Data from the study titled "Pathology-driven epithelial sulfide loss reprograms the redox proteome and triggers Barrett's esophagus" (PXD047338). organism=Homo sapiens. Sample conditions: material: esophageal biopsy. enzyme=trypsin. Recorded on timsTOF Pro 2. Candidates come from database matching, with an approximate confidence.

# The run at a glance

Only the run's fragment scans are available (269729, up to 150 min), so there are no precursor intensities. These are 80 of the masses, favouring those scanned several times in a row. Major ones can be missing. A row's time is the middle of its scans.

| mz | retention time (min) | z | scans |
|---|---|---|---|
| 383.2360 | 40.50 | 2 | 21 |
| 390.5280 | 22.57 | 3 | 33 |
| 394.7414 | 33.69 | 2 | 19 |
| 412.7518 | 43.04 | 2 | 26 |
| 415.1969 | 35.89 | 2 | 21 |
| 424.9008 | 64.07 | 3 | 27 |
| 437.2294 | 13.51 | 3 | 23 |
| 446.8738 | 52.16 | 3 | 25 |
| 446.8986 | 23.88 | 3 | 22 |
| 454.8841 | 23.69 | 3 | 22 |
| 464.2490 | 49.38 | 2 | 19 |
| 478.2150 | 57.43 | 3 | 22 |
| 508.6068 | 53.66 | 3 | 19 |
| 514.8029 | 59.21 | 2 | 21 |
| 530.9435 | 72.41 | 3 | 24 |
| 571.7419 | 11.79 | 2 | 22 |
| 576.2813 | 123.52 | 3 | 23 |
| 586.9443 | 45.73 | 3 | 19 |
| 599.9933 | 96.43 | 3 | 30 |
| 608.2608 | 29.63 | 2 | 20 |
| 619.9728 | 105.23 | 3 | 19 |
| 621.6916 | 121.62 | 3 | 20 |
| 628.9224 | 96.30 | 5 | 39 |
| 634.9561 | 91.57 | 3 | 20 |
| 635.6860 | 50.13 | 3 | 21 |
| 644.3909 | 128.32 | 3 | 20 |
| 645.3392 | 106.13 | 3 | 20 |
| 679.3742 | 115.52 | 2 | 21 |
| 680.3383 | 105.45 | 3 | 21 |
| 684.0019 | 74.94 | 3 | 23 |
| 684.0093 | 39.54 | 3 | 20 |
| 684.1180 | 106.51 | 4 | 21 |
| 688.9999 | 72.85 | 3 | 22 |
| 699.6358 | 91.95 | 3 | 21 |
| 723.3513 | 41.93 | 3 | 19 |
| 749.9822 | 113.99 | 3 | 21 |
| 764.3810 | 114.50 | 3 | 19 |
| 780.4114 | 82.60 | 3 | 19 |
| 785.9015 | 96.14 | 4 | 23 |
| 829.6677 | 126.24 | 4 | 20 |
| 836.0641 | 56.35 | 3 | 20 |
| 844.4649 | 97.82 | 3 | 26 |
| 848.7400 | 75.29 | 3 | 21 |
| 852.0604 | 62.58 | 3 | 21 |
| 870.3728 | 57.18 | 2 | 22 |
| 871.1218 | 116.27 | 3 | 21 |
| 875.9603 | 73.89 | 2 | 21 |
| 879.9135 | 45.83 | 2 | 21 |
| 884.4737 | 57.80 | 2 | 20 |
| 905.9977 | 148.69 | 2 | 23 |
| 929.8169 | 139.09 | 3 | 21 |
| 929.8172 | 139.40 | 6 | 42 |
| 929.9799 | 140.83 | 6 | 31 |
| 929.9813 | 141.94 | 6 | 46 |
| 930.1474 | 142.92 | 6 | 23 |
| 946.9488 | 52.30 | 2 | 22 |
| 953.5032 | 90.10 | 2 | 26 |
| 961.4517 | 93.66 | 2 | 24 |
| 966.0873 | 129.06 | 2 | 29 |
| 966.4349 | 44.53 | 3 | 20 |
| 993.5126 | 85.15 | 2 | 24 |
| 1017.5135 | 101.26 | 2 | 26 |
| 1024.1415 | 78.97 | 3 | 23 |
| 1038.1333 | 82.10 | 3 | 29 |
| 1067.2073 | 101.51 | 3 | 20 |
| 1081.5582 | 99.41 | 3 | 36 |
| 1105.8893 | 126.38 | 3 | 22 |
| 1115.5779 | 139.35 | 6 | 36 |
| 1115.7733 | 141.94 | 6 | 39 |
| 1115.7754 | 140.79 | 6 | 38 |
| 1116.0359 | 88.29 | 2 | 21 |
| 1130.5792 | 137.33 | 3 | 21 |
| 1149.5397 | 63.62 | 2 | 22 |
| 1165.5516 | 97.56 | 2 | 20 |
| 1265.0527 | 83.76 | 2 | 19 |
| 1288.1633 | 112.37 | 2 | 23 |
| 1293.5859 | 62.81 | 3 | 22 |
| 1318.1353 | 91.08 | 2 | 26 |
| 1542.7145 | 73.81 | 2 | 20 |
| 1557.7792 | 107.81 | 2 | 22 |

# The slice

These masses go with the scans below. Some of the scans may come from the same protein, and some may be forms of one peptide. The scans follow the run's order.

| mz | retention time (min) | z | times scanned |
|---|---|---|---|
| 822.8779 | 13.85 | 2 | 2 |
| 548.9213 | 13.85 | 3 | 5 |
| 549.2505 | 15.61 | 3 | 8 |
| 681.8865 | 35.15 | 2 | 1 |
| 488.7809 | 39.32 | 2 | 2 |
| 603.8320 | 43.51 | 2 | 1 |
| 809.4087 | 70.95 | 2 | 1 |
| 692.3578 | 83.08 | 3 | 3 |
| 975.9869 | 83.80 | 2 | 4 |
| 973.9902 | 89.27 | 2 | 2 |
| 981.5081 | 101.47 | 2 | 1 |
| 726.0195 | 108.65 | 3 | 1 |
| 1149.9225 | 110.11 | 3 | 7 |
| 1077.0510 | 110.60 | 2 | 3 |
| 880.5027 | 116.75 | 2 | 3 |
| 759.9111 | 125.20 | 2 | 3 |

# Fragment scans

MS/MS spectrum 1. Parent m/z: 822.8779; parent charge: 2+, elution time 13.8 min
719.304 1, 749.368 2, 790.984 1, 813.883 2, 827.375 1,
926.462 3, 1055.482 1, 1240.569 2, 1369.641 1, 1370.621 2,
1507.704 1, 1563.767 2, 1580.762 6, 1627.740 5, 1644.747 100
Proposed peptide: M[+15.9949]KENAEVGTTSNGYK (0.90)
Source protein: Desmocollin-2 (DSC2, Q02487)
Fragment assignments: {"b6": 719.304, "y14 2+": 749.368, "precursor-H2O 2+": 813.883, "y8": 827.375, "y9": 926.462, "y10": 1055.482, "y12": 1240.569, "y13": 1369.641, "precursor": 1644.747}

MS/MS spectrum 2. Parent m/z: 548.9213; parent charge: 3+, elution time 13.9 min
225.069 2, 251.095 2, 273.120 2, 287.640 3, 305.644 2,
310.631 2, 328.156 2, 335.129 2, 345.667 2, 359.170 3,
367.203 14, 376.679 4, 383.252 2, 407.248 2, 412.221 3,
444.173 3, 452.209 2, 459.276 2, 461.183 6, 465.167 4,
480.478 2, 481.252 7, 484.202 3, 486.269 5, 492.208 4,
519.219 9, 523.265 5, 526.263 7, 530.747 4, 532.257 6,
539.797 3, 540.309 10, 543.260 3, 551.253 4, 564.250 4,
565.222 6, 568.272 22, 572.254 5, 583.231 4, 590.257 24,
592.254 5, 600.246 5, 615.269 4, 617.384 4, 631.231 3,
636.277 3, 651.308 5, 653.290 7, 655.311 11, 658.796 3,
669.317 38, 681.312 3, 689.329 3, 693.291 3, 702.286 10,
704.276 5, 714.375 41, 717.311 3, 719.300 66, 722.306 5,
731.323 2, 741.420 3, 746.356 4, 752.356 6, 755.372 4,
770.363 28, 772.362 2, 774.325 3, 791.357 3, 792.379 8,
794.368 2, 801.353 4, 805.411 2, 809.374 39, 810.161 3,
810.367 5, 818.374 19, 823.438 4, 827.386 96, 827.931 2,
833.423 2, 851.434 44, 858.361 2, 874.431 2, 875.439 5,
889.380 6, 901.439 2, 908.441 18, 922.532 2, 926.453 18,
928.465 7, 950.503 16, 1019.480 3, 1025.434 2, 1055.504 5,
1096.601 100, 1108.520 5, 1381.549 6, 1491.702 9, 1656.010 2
Same neutral mass as scan 1, in a different charge state and at about the same time. Recurring here: scan 1's b6, y8, y9 and y10.
Proposed peptide: M[+15.9949]KENAEVGTTSNGYK (0.99)
Source protein: Desmocollin-2 (DSC2, Q02487)
Fragment assignments: {"y7-H2O 2+": 376.679, "internal-ENAE": 444.173, "b4": 519.219, "b5-CH4SO": 526.263, "y5": 568.272, "b5-H2O": 572.254, "b5": 590.257, "y6-H2O": 651.308, "y6": 669.317, "b6": 719.300, "y7-H2O": 752.356, "y7": 770.363, "b7-NH3": 801.353, "y8-H2O": 809.374, "y8-NH3": 810.367, "b7": 818.374, "y8": 827.386, "b8-NH3": 858.361, "y9-H2O": 908.441, "y9": 926.453, "y10": 1055.504, "y11-H2O": 1108.520}

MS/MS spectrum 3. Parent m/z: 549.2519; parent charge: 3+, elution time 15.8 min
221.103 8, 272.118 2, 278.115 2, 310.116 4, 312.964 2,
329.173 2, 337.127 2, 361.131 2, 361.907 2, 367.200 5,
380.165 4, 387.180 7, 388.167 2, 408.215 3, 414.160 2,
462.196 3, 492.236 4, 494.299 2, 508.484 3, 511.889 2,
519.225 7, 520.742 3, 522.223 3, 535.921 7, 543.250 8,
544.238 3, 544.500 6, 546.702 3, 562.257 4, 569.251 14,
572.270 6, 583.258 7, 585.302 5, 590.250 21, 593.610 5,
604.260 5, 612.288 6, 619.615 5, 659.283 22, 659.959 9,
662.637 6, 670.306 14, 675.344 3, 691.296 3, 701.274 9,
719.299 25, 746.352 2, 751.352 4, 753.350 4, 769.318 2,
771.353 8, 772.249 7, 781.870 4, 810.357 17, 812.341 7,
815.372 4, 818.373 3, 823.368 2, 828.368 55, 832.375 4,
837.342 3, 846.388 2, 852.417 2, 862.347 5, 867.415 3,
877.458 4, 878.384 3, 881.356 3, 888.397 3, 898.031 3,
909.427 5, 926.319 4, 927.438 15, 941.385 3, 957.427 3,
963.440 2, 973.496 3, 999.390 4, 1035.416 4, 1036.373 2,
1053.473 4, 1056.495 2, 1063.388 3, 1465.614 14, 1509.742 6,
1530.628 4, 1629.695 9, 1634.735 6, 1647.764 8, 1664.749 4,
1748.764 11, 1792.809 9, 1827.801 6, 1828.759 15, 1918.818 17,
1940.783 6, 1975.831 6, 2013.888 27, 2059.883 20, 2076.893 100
Relative to scan 2, the neutral mass is about 0.99 Da heavier. Recurring here: that scan's b4, b5, b6 and b7. Shifted by that mass: scan 2's y5 to 569.251, y6 to 670.306, y7 to 771.353, y8 to 828.368, y9 to 927.438.
Proposed peptide: M[+15.9949]KENAEVGTTSN[+0.9840]GYK (0.95)
Source protein: Desmocollin-2 (DSC2, Q02487)
Fragment assignments: {"y3": 367.200, "b4": 519.225, "precursor-H2O 3+": 543.250, "y5": 569.251, "b5": 590.250, "y12-H2O 2+": 612.288, "y6": 670.306, "b6": 719.299, "y7-H2O": 753.350, "y7": 771.353, "y8-H2O": 810.357, "b7": 818.373, "precursor 2+": 823.368, "y8": 828.368, "y9-H2O": 909.427, "y9": 927.438, "y10": 1056.495}

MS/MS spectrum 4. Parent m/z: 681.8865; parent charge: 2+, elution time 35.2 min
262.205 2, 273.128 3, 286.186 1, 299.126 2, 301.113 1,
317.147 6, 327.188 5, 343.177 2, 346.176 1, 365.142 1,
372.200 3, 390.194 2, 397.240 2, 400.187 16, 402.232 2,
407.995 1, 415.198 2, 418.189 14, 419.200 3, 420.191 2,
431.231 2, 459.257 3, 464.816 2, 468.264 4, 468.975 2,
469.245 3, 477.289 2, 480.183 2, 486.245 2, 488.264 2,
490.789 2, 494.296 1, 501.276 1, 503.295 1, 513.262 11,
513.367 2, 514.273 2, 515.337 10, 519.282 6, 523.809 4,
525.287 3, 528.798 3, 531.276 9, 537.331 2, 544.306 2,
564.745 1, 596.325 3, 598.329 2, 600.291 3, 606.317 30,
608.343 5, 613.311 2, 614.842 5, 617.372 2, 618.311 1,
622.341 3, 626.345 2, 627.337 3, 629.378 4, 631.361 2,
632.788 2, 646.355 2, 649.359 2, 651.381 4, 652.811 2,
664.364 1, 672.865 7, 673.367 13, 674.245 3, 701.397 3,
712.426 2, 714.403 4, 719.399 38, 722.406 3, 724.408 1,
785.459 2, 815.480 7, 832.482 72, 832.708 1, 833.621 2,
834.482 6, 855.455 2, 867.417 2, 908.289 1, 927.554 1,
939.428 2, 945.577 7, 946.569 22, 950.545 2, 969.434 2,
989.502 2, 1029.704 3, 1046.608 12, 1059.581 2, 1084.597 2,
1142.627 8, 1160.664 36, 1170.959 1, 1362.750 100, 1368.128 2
Proposed peptide: TTNTILLSSEKR (0.99)
Source protein: Desmocollin-2 (DSC2, Q02487)
Fragment assignments: {"y2-NH3": 286.186, "b3": 317.147, "a4": 390.194, "b4-H2O": 400.187, "b4": 418.189, "y4-H2O": 501.276, "b5-H2O": 513.262, "y4": 519.282, "y9 2+": 523.809, "b5": 531.276, "y5": 606.317, "y11-H2O 2+": 622.341, "b6-H2O": 626.345, "b6-NH3": 627.337, "y11 2+": 631.361, "precursor-H2O 2+": 672.865, "precursor-NH3 2+": 673.367, "y6-H2O": 701.397, "y6": 719.399, "y7": 832.482, "y8-H2O": 927.554, "y8": 945.577, "y9": 1046.608, "y10-H2O": 1142.627, "y10": 1160.664, "precursor": 1362.750}

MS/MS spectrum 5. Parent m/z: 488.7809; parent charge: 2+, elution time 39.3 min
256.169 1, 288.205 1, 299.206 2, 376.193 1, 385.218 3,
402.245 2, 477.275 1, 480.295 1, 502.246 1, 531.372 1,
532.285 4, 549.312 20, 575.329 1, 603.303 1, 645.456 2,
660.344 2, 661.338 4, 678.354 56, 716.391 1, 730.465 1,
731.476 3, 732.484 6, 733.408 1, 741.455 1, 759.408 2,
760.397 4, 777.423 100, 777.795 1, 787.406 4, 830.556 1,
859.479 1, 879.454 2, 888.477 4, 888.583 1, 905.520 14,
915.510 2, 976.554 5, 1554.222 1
Proposed peptide: AKVEFNIR (0.99)
Source protein: SERPINE1 mRNA-binding protein 1 (SERBP1, Q8NC51)
Fragment assignments: {"y2": 288.205, "b3": 299.206, "y3-NH3": 385.218, "y3": 402.245, "y4-NH3": 532.285, "y4": 549.312, "y5-H2O": 660.344, "y5-NH3": 661.338, "y5": 678.354, "y6-H2O": 759.408, "y6-NH3": 760.397, "y6": 777.423, "y7": 905.520, "precursor": 976.554}

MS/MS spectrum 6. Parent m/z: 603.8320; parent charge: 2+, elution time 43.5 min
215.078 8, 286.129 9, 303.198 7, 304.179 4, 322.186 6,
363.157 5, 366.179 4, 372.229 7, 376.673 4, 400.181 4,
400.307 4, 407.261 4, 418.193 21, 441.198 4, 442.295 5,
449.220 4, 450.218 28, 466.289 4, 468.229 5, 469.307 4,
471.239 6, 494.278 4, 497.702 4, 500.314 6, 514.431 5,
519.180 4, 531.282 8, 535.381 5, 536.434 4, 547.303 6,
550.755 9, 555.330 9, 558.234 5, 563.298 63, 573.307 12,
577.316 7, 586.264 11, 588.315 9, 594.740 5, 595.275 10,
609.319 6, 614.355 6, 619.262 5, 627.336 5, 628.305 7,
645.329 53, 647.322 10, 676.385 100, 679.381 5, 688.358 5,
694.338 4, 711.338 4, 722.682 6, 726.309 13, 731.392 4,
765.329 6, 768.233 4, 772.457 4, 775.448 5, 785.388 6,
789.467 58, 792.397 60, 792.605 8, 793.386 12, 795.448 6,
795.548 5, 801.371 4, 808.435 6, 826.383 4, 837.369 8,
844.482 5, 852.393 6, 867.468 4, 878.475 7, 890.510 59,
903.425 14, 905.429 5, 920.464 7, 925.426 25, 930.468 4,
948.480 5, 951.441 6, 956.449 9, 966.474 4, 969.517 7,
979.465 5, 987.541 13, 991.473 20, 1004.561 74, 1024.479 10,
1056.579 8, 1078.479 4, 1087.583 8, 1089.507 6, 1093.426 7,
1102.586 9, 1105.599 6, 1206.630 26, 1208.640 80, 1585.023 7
Compared with scan 4, the neutral mass is about 156.11 Da lighter. The peaks in common include that scan's b4 and b5. Shifted by that mass: scan 4's y5 to 450.218 (y4 here), y6 to 563.298 (y5 here), y7 to 676.385 (y6 here), y8 to 789.467 (y7 here), y9 to 890.510 (y8 here).
Proposed peptide: TTNTILLSSEK (0.99)
Source protein: Desmocollin-2 (DSC2, Q02487)
Fragment assignments: {"b4-H2O": 400.181, "b4": 418.193, "y4": 450.218, "y9-NH3 2+": 494.278, "b5": 531.282, "y5": 563.298, "b6-NH3": 627.336, "y6": 676.385, "y7-NH3": 772.457, "y7": 789.467, "b8": 844.482, "y8": 890.510, "y9-NH3": 987.541, "y9": 1004.561, "y10-H2O": 1087.583, "y10": 1105.599}

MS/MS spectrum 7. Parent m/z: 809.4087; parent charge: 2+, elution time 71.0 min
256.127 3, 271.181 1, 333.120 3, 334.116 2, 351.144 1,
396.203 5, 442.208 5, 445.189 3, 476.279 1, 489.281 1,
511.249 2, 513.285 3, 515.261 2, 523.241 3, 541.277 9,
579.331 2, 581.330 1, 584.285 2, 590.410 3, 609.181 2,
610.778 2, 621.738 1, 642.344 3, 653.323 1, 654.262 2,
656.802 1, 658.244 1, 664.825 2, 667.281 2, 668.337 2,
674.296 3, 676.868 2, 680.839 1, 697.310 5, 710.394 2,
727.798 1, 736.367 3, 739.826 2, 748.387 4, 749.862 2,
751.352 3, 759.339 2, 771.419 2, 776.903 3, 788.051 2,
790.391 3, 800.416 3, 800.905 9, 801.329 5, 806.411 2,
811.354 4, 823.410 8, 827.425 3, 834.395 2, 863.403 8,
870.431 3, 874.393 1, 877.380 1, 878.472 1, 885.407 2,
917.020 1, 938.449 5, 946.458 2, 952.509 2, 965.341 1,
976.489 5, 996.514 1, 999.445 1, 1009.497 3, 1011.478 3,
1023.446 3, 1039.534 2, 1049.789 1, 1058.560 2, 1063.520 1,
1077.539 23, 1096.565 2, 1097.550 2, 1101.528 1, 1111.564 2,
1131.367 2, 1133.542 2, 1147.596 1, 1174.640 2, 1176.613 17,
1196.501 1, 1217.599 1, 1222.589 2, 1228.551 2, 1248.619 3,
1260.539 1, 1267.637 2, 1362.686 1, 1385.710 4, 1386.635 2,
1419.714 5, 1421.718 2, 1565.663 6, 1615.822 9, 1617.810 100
Proposed peptide: PTGWVTIDENTGSIK (0.99)
Source protein: Desmocollin-2 (DSC2, Q02487)
Fragment assignments: {"b3": 256.127, "b4": 442.208, "b5": 541.277, "y7": 748.387, "precursor-H2O 2+": 800.416, "precursor-NH3 2+": 800.905, "y8": 863.403, "b8": 870.431, "y9": 976.489, "y10": 1077.539, "y11": 1176.613, "y12": 1362.686, "y13": 1419.714, "precursor": 1617.810}

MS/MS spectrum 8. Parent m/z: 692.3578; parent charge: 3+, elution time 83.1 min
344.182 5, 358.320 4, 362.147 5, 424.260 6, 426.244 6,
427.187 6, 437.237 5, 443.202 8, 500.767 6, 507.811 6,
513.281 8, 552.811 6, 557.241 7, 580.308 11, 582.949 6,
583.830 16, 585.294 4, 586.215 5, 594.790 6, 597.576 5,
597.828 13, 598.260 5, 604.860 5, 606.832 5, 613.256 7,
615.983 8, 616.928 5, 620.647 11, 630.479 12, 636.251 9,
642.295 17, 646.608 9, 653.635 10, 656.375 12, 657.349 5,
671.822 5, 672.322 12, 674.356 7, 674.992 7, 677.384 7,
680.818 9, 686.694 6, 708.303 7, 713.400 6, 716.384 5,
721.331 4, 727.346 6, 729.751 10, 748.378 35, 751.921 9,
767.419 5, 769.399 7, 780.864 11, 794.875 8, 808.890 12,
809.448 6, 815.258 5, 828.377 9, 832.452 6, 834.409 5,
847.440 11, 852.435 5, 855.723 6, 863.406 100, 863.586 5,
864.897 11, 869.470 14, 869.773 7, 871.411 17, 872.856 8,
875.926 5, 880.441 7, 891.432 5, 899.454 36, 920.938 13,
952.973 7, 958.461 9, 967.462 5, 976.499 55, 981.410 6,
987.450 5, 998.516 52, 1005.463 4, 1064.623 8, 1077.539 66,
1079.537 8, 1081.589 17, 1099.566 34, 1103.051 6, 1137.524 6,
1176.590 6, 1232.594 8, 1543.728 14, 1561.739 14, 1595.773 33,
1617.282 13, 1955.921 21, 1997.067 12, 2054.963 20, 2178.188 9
Against scan 7, this peptide measures about 457.25 Da heavier. Recurring here: scan 7's y7, y8, y9, y10 and y11. Moved by the same mass: that scan's b4 to 899.454 (b8 here), b5 to 998.516 (b9 here).
Proposed peptide: KLTDPTGWVTIDENTGSIK (0.90)
Source protein: Desmocollin-2 (DSC2, Q02487)
Fragment assignments: {"b11-H2O 2+": 597.828, "b11 2+": 606.832, "precursor-NH3 3+": 686.694, "y7": 748.378, "y8": 863.406, "b8": 899.454, "y9-H2O": 958.461, "y9": 976.499, "b9": 998.516, "y10": 1077.539, "b10": 1099.566, "y11": 1176.590}

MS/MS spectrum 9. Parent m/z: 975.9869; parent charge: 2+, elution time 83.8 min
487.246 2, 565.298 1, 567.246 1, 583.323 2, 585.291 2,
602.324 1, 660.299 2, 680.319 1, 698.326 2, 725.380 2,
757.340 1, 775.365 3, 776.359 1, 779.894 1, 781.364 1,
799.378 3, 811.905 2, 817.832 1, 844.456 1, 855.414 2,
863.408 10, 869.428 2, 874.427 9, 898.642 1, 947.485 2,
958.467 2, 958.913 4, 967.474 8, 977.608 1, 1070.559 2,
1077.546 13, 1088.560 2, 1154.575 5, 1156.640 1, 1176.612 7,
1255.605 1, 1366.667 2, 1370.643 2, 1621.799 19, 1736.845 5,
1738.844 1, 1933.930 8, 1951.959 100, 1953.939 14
Proposed peptide: LTDPTGW[+3.9949]VTIDENTGSIK (0.40)
Source protein: Desmocollin-2 (DSC2, Q02487), if the peptide is right
Fragment assignments: {"b6": 585.291, "y6-NH3": 602.324, "b7-H2O": 757.340, "b7": 775.365, "y8": 863.408, "b8": 874.427, "y9-H2O": 958.467, "precursor-NH3 2+": 967.474, "b10-H2O": 1070.559, "y10": 1077.546, "b10": 1088.560, "y11": 1176.612, "y12": 1366.667, "y15": 1621.799, "y16": 1736.845}

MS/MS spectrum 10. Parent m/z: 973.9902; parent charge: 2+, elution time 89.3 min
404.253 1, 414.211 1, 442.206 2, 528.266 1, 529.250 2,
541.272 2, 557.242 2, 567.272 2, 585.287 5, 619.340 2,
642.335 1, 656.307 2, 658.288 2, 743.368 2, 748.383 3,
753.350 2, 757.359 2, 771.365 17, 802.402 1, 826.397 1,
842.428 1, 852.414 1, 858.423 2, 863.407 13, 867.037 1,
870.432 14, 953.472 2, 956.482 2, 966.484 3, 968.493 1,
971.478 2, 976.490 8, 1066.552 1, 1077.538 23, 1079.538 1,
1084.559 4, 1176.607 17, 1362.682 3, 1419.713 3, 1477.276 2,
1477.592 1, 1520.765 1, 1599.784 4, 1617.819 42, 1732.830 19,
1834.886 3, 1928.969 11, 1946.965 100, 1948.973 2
Against scan 8, this peptide measures about 128.09 Da lighter. The peaks in common include that scan's y7, y8, y9, y10 and y11. Shifted by that mass: scan 8's b8 to 771.365 (b7 here), b9 to 870.432 (b8 here), b10 to 971.478 (b9 here).
Proposed peptide: LTDPTGWVTIDENTGSIK (0.99)
Source protein: Desmocollin-2 (DSC2, Q02487)
Fragment assignments: {"y4": 404.253, "internal-PTGW": 442.206, "b5": 528.266, "internal-PTGWV": 541.272, "b6-H2O": 567.272, "b6": 585.287, "y6": 619.340, "a7": 743.368, "y7": 748.383, "b7-H2O": 753.350, "b7": 771.365, "b8-H2O": 852.414, "y8": 863.407, "b8": 870.432, "b9-H2O": 953.472, "b9": 971.478, "y9": 976.490, "b10-H2O": 1066.552, "y10": 1077.538, "b10": 1084.559, "y11": 1176.607, "y12": 1362.682, "y13": 1419.713, "y14": 1520.765, "y15-H2O": 1599.784, "y15": 1617.819, "y16": 1732.830, "precursor": 1946.965}

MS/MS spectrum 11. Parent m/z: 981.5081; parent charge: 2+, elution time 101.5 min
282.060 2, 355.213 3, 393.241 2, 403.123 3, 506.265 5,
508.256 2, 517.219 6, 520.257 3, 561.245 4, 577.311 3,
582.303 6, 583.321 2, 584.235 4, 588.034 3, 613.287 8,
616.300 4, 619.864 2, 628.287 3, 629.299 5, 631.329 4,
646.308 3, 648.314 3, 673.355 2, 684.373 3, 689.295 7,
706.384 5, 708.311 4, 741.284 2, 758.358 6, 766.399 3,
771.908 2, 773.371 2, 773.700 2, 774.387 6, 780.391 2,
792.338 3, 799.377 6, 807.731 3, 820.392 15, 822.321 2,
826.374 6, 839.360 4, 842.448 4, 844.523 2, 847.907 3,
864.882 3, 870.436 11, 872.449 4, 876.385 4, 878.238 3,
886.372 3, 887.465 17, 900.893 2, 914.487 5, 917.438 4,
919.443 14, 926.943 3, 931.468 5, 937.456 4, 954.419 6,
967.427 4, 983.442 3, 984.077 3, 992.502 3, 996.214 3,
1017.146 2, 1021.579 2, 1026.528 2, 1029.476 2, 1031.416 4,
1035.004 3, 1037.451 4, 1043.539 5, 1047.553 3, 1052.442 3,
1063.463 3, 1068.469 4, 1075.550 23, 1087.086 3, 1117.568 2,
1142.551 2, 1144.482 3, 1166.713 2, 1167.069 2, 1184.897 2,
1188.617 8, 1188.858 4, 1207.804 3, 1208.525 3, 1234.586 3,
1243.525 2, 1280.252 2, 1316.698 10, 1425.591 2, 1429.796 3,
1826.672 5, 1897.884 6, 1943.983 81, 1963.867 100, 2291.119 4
Proposed peptide: QQM[+31.9898]ILQIGVVNEAPFSR (0.90)
Source protein: Desmocollin-2 (DSC2, Q02487)
Fragment assignments: {"b3-NH3": 403.123, "y4": 506.265, "y5": 577.311, "b5-NH3": 629.299, "y13-H2O 2+": 706.384, "b6": 774.387, "y7": 820.392, "b7-NH3": 870.436, "b7": 887.465, "b9-NH3": 1026.528, "b9": 1043.539, "y10": 1075.550, "y11": 1188.617, "y12": 1316.698, "y13": 1429.796}

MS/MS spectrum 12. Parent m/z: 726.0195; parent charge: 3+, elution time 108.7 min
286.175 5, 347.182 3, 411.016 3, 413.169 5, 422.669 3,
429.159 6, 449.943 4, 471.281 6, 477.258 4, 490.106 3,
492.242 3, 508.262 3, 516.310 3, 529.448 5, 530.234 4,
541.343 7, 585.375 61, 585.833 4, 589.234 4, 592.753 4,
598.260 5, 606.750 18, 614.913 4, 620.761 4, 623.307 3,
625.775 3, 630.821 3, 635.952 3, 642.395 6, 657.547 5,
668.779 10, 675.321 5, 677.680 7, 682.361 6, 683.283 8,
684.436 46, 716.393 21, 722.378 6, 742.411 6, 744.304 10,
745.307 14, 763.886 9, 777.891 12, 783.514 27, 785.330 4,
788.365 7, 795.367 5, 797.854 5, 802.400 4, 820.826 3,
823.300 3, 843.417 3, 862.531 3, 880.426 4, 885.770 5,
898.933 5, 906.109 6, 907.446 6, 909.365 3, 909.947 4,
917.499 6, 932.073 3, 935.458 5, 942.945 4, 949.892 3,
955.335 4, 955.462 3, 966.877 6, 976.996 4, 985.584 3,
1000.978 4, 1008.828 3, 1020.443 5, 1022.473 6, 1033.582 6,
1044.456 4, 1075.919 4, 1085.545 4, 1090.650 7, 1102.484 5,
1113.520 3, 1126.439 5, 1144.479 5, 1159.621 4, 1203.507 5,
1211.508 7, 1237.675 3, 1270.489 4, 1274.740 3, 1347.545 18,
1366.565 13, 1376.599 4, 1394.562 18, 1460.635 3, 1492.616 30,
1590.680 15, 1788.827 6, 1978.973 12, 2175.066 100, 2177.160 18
Proposed peptide: LSYQNDPPFGSYVVPITVR with an aluminium ion in place of three protons (+23.958 Da); the site is not settled (0.40)
Source protein: Desmocollin-2 (DSC2, Q02487), if the peptide is right
Fragment assignments: {"y4-NH3": 471.281, "b4": 492.242, "y5": 585.375, "y6": 684.436, "y13 2+": 716.393, "y7": 783.514, "y9": 1033.582, "b10-NH3": 1126.439, "y11": 1237.675, "b13": 1492.616}

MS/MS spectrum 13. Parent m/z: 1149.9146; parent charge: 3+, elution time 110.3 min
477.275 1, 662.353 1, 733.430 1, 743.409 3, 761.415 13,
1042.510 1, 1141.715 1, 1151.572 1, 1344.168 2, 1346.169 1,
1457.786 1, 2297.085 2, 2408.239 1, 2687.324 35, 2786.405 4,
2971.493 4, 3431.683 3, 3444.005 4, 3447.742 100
Proposed peptide: YSIIGQVPPSPTLFSM[+15.9949]HPTTGVITTTSSQLDR (0.60)
Source protein: Desmocollin-2 (DSC2, Q02487), if the peptide is right
Fragment assignments: {"b4": 477.275, "b6": 662.353, "a7": 733.430, "b7-H2O": 743.409, "b7": 761.415, "y25 2+": 1344.168, "y25": 2687.324, "y26": 2786.405, "y28": 2971.493, "precursor": 3447.742}

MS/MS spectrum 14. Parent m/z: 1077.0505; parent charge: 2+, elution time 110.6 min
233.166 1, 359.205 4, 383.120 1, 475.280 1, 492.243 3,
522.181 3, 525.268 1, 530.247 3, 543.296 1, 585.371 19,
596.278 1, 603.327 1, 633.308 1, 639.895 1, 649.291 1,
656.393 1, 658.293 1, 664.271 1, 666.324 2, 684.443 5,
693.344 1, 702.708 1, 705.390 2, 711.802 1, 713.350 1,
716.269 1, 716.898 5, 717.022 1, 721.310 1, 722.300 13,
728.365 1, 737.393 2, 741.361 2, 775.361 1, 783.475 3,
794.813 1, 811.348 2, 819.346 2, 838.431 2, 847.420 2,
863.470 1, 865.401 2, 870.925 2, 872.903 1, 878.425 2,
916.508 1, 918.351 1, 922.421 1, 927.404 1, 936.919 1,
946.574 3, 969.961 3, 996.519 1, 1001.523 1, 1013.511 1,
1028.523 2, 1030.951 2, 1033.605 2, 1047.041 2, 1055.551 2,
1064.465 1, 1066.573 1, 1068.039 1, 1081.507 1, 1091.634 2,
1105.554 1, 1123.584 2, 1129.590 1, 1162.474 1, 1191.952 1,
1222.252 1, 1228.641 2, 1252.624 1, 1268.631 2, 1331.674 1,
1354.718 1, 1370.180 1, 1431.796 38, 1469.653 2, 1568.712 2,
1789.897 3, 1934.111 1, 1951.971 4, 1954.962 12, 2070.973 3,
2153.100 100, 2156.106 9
Proposed peptide: LSYQN[+0.9840]DPPFGSYVVPITVR (0.80)
Source protein: Desmocollin-2 (DSC2, Q02487), if the peptide is right
Fragment assignments: {"b4": 492.243, "internal-YQN[+0.9840]D": 522.181, "y5": 585.371, "y6": 684.443, "b6": 722.300, "b7": 819.346, "y8": 946.574, "y9": 1033.605, "precursor-H2O 2+": 1068.039, "y13": 1431.796, "b13": 1469.653, "b14": 1568.712, "y16": 1789.897}

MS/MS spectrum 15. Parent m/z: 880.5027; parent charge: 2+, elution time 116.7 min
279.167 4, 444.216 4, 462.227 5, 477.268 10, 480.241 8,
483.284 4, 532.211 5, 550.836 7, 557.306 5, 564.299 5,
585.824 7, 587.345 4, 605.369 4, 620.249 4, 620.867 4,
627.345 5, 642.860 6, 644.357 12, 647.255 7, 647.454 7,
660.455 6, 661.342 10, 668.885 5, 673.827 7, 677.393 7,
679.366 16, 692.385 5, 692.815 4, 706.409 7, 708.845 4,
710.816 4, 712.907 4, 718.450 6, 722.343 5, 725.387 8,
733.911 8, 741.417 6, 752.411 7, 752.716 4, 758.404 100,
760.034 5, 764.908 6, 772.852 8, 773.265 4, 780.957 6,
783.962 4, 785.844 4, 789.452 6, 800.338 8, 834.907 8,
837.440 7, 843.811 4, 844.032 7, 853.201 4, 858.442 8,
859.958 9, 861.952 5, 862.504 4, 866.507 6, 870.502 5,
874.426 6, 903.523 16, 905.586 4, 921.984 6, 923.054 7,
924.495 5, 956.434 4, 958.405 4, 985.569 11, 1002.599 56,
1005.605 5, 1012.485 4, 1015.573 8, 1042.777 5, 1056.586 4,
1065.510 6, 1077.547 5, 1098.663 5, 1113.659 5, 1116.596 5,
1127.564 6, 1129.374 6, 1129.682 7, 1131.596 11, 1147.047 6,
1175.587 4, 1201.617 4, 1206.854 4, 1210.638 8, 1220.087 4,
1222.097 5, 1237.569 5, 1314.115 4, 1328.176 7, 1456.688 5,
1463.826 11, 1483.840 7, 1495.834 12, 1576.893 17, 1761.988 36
Proposed peptide: LKYSIIGQVPPSPTLF (0.90)
Source protein: Desmocollin-2 (DSC2, Q02487)
Fragment assignments: {"y2": 279.167, "y4": 477.268, "internal-PPSPT": 480.241, "y5": 564.299, "b5-H2O": 587.345, "b5": 605.369, "b6": 718.450, "b14 2+": 741.417, "y7": 758.404, "b15-NH3 2+": 789.452, "b8": 903.523, "b9-NH3": 985.569, "b9": 1002.599, "b14-H2O": 1463.826, "b15-H2O": 1576.893}

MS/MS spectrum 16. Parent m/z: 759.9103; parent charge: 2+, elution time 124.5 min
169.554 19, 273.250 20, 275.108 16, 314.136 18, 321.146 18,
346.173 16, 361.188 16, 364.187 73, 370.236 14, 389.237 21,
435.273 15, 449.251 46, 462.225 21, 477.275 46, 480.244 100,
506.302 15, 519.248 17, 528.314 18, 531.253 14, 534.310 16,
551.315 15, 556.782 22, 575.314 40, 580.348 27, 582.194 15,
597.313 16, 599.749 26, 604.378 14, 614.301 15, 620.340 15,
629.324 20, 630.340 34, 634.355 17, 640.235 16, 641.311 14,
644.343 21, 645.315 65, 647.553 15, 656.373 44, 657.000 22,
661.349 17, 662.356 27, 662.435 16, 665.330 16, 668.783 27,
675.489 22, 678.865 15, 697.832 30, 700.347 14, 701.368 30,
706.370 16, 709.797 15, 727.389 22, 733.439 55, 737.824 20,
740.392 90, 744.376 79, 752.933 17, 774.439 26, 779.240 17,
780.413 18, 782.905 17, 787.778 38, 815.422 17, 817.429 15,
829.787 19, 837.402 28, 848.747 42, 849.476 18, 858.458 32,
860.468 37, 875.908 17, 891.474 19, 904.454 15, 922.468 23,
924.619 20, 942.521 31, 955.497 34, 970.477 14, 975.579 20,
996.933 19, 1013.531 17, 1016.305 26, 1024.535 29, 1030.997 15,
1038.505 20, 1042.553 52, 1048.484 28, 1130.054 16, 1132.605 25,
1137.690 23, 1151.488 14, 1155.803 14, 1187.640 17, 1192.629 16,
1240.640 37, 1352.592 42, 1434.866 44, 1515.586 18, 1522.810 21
Proposed peptide: YSIIGQVPPSPTLF (0.50)
Source protein: Desmocollin-2 (DSC2, Q02487), if the peptide is right
Fragment assignments: {"b3-H2O": 346.173, "b3": 364.187, "b4": 477.275, "a6": 634.355, "b6-H2O": 644.343, "b6-NH3": 645.315, "y6": 661.349, "b6": 662.356, "y7-H2O": 740.392, "b8": 858.458, "b10-H2O": 1024.535, "b10": 1042.553, "b12": 1240.640}

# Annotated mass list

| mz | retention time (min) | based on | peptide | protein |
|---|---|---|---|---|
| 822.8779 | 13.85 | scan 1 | M[+15.9949]KENAEVGTTSNGYK | DSC2 |
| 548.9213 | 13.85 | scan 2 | M[+15.9949]KENAEVGTTSNGYK | DSC2 |
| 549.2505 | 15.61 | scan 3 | M[+15.9949]KENAEVGTTSN[+0.9840]GYK | DSC2 |
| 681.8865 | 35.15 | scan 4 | TTNTILLSSEKR | DSC2 |
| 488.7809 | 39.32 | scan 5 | AKVEFNIR | SERBP1 |
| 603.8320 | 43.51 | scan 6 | TTNTILLSSEK | DSC2 |
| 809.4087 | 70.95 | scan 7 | PTGWVTIDENTGSIK | DSC2 |
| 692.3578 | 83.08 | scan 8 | KLTDPTGWVTIDENTGSIK | DSC2 |
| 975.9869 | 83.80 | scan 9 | LTDPTGW[+3.9949]VTIDENTGSIK (only a guess) | DSC2, if the peptide is right |
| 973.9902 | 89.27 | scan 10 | LTDPTGWVTIDENTGSIK | DSC2 |
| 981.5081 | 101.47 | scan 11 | QQM[+31.9898]ILQIGVVNEAPFSR | DSC2 |
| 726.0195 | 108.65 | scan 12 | LSYQNDPPFGSYVVPITVR + an aluminium ion in place of three protons (+23.958 Da) (site open) (only a guess) | DSC2, if the peptide is right |
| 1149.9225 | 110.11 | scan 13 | YSIIGQVPPSPTLFSM[+15.9949]HPTTGVITTTSSQLDR (uncertain) | DSC2, if the peptide is right |
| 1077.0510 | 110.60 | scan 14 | LSYQN[+0.9840]DPPFGSYVVPITVR (uncertain) | DSC2, if the peptide is right |
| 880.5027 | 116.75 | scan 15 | LKYSIIGQVPPSPTLF | DSC2 |
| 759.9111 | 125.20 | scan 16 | YSIIGQVPPSPTLF (only a guess) | DSC2, if the peptide is right |

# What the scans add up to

- Scans 1, 2, 3, 4, 6, 7, 8, 10, 11 and 15: 8 peptides of Desmocollin-2 (DSC2, Q02487). These scans cover residues 81-92, 280-295, 429-445, 480-494 and 510-528 of its 901 residues. Scans 9, 12, 13, 14 and 16 may belong here too.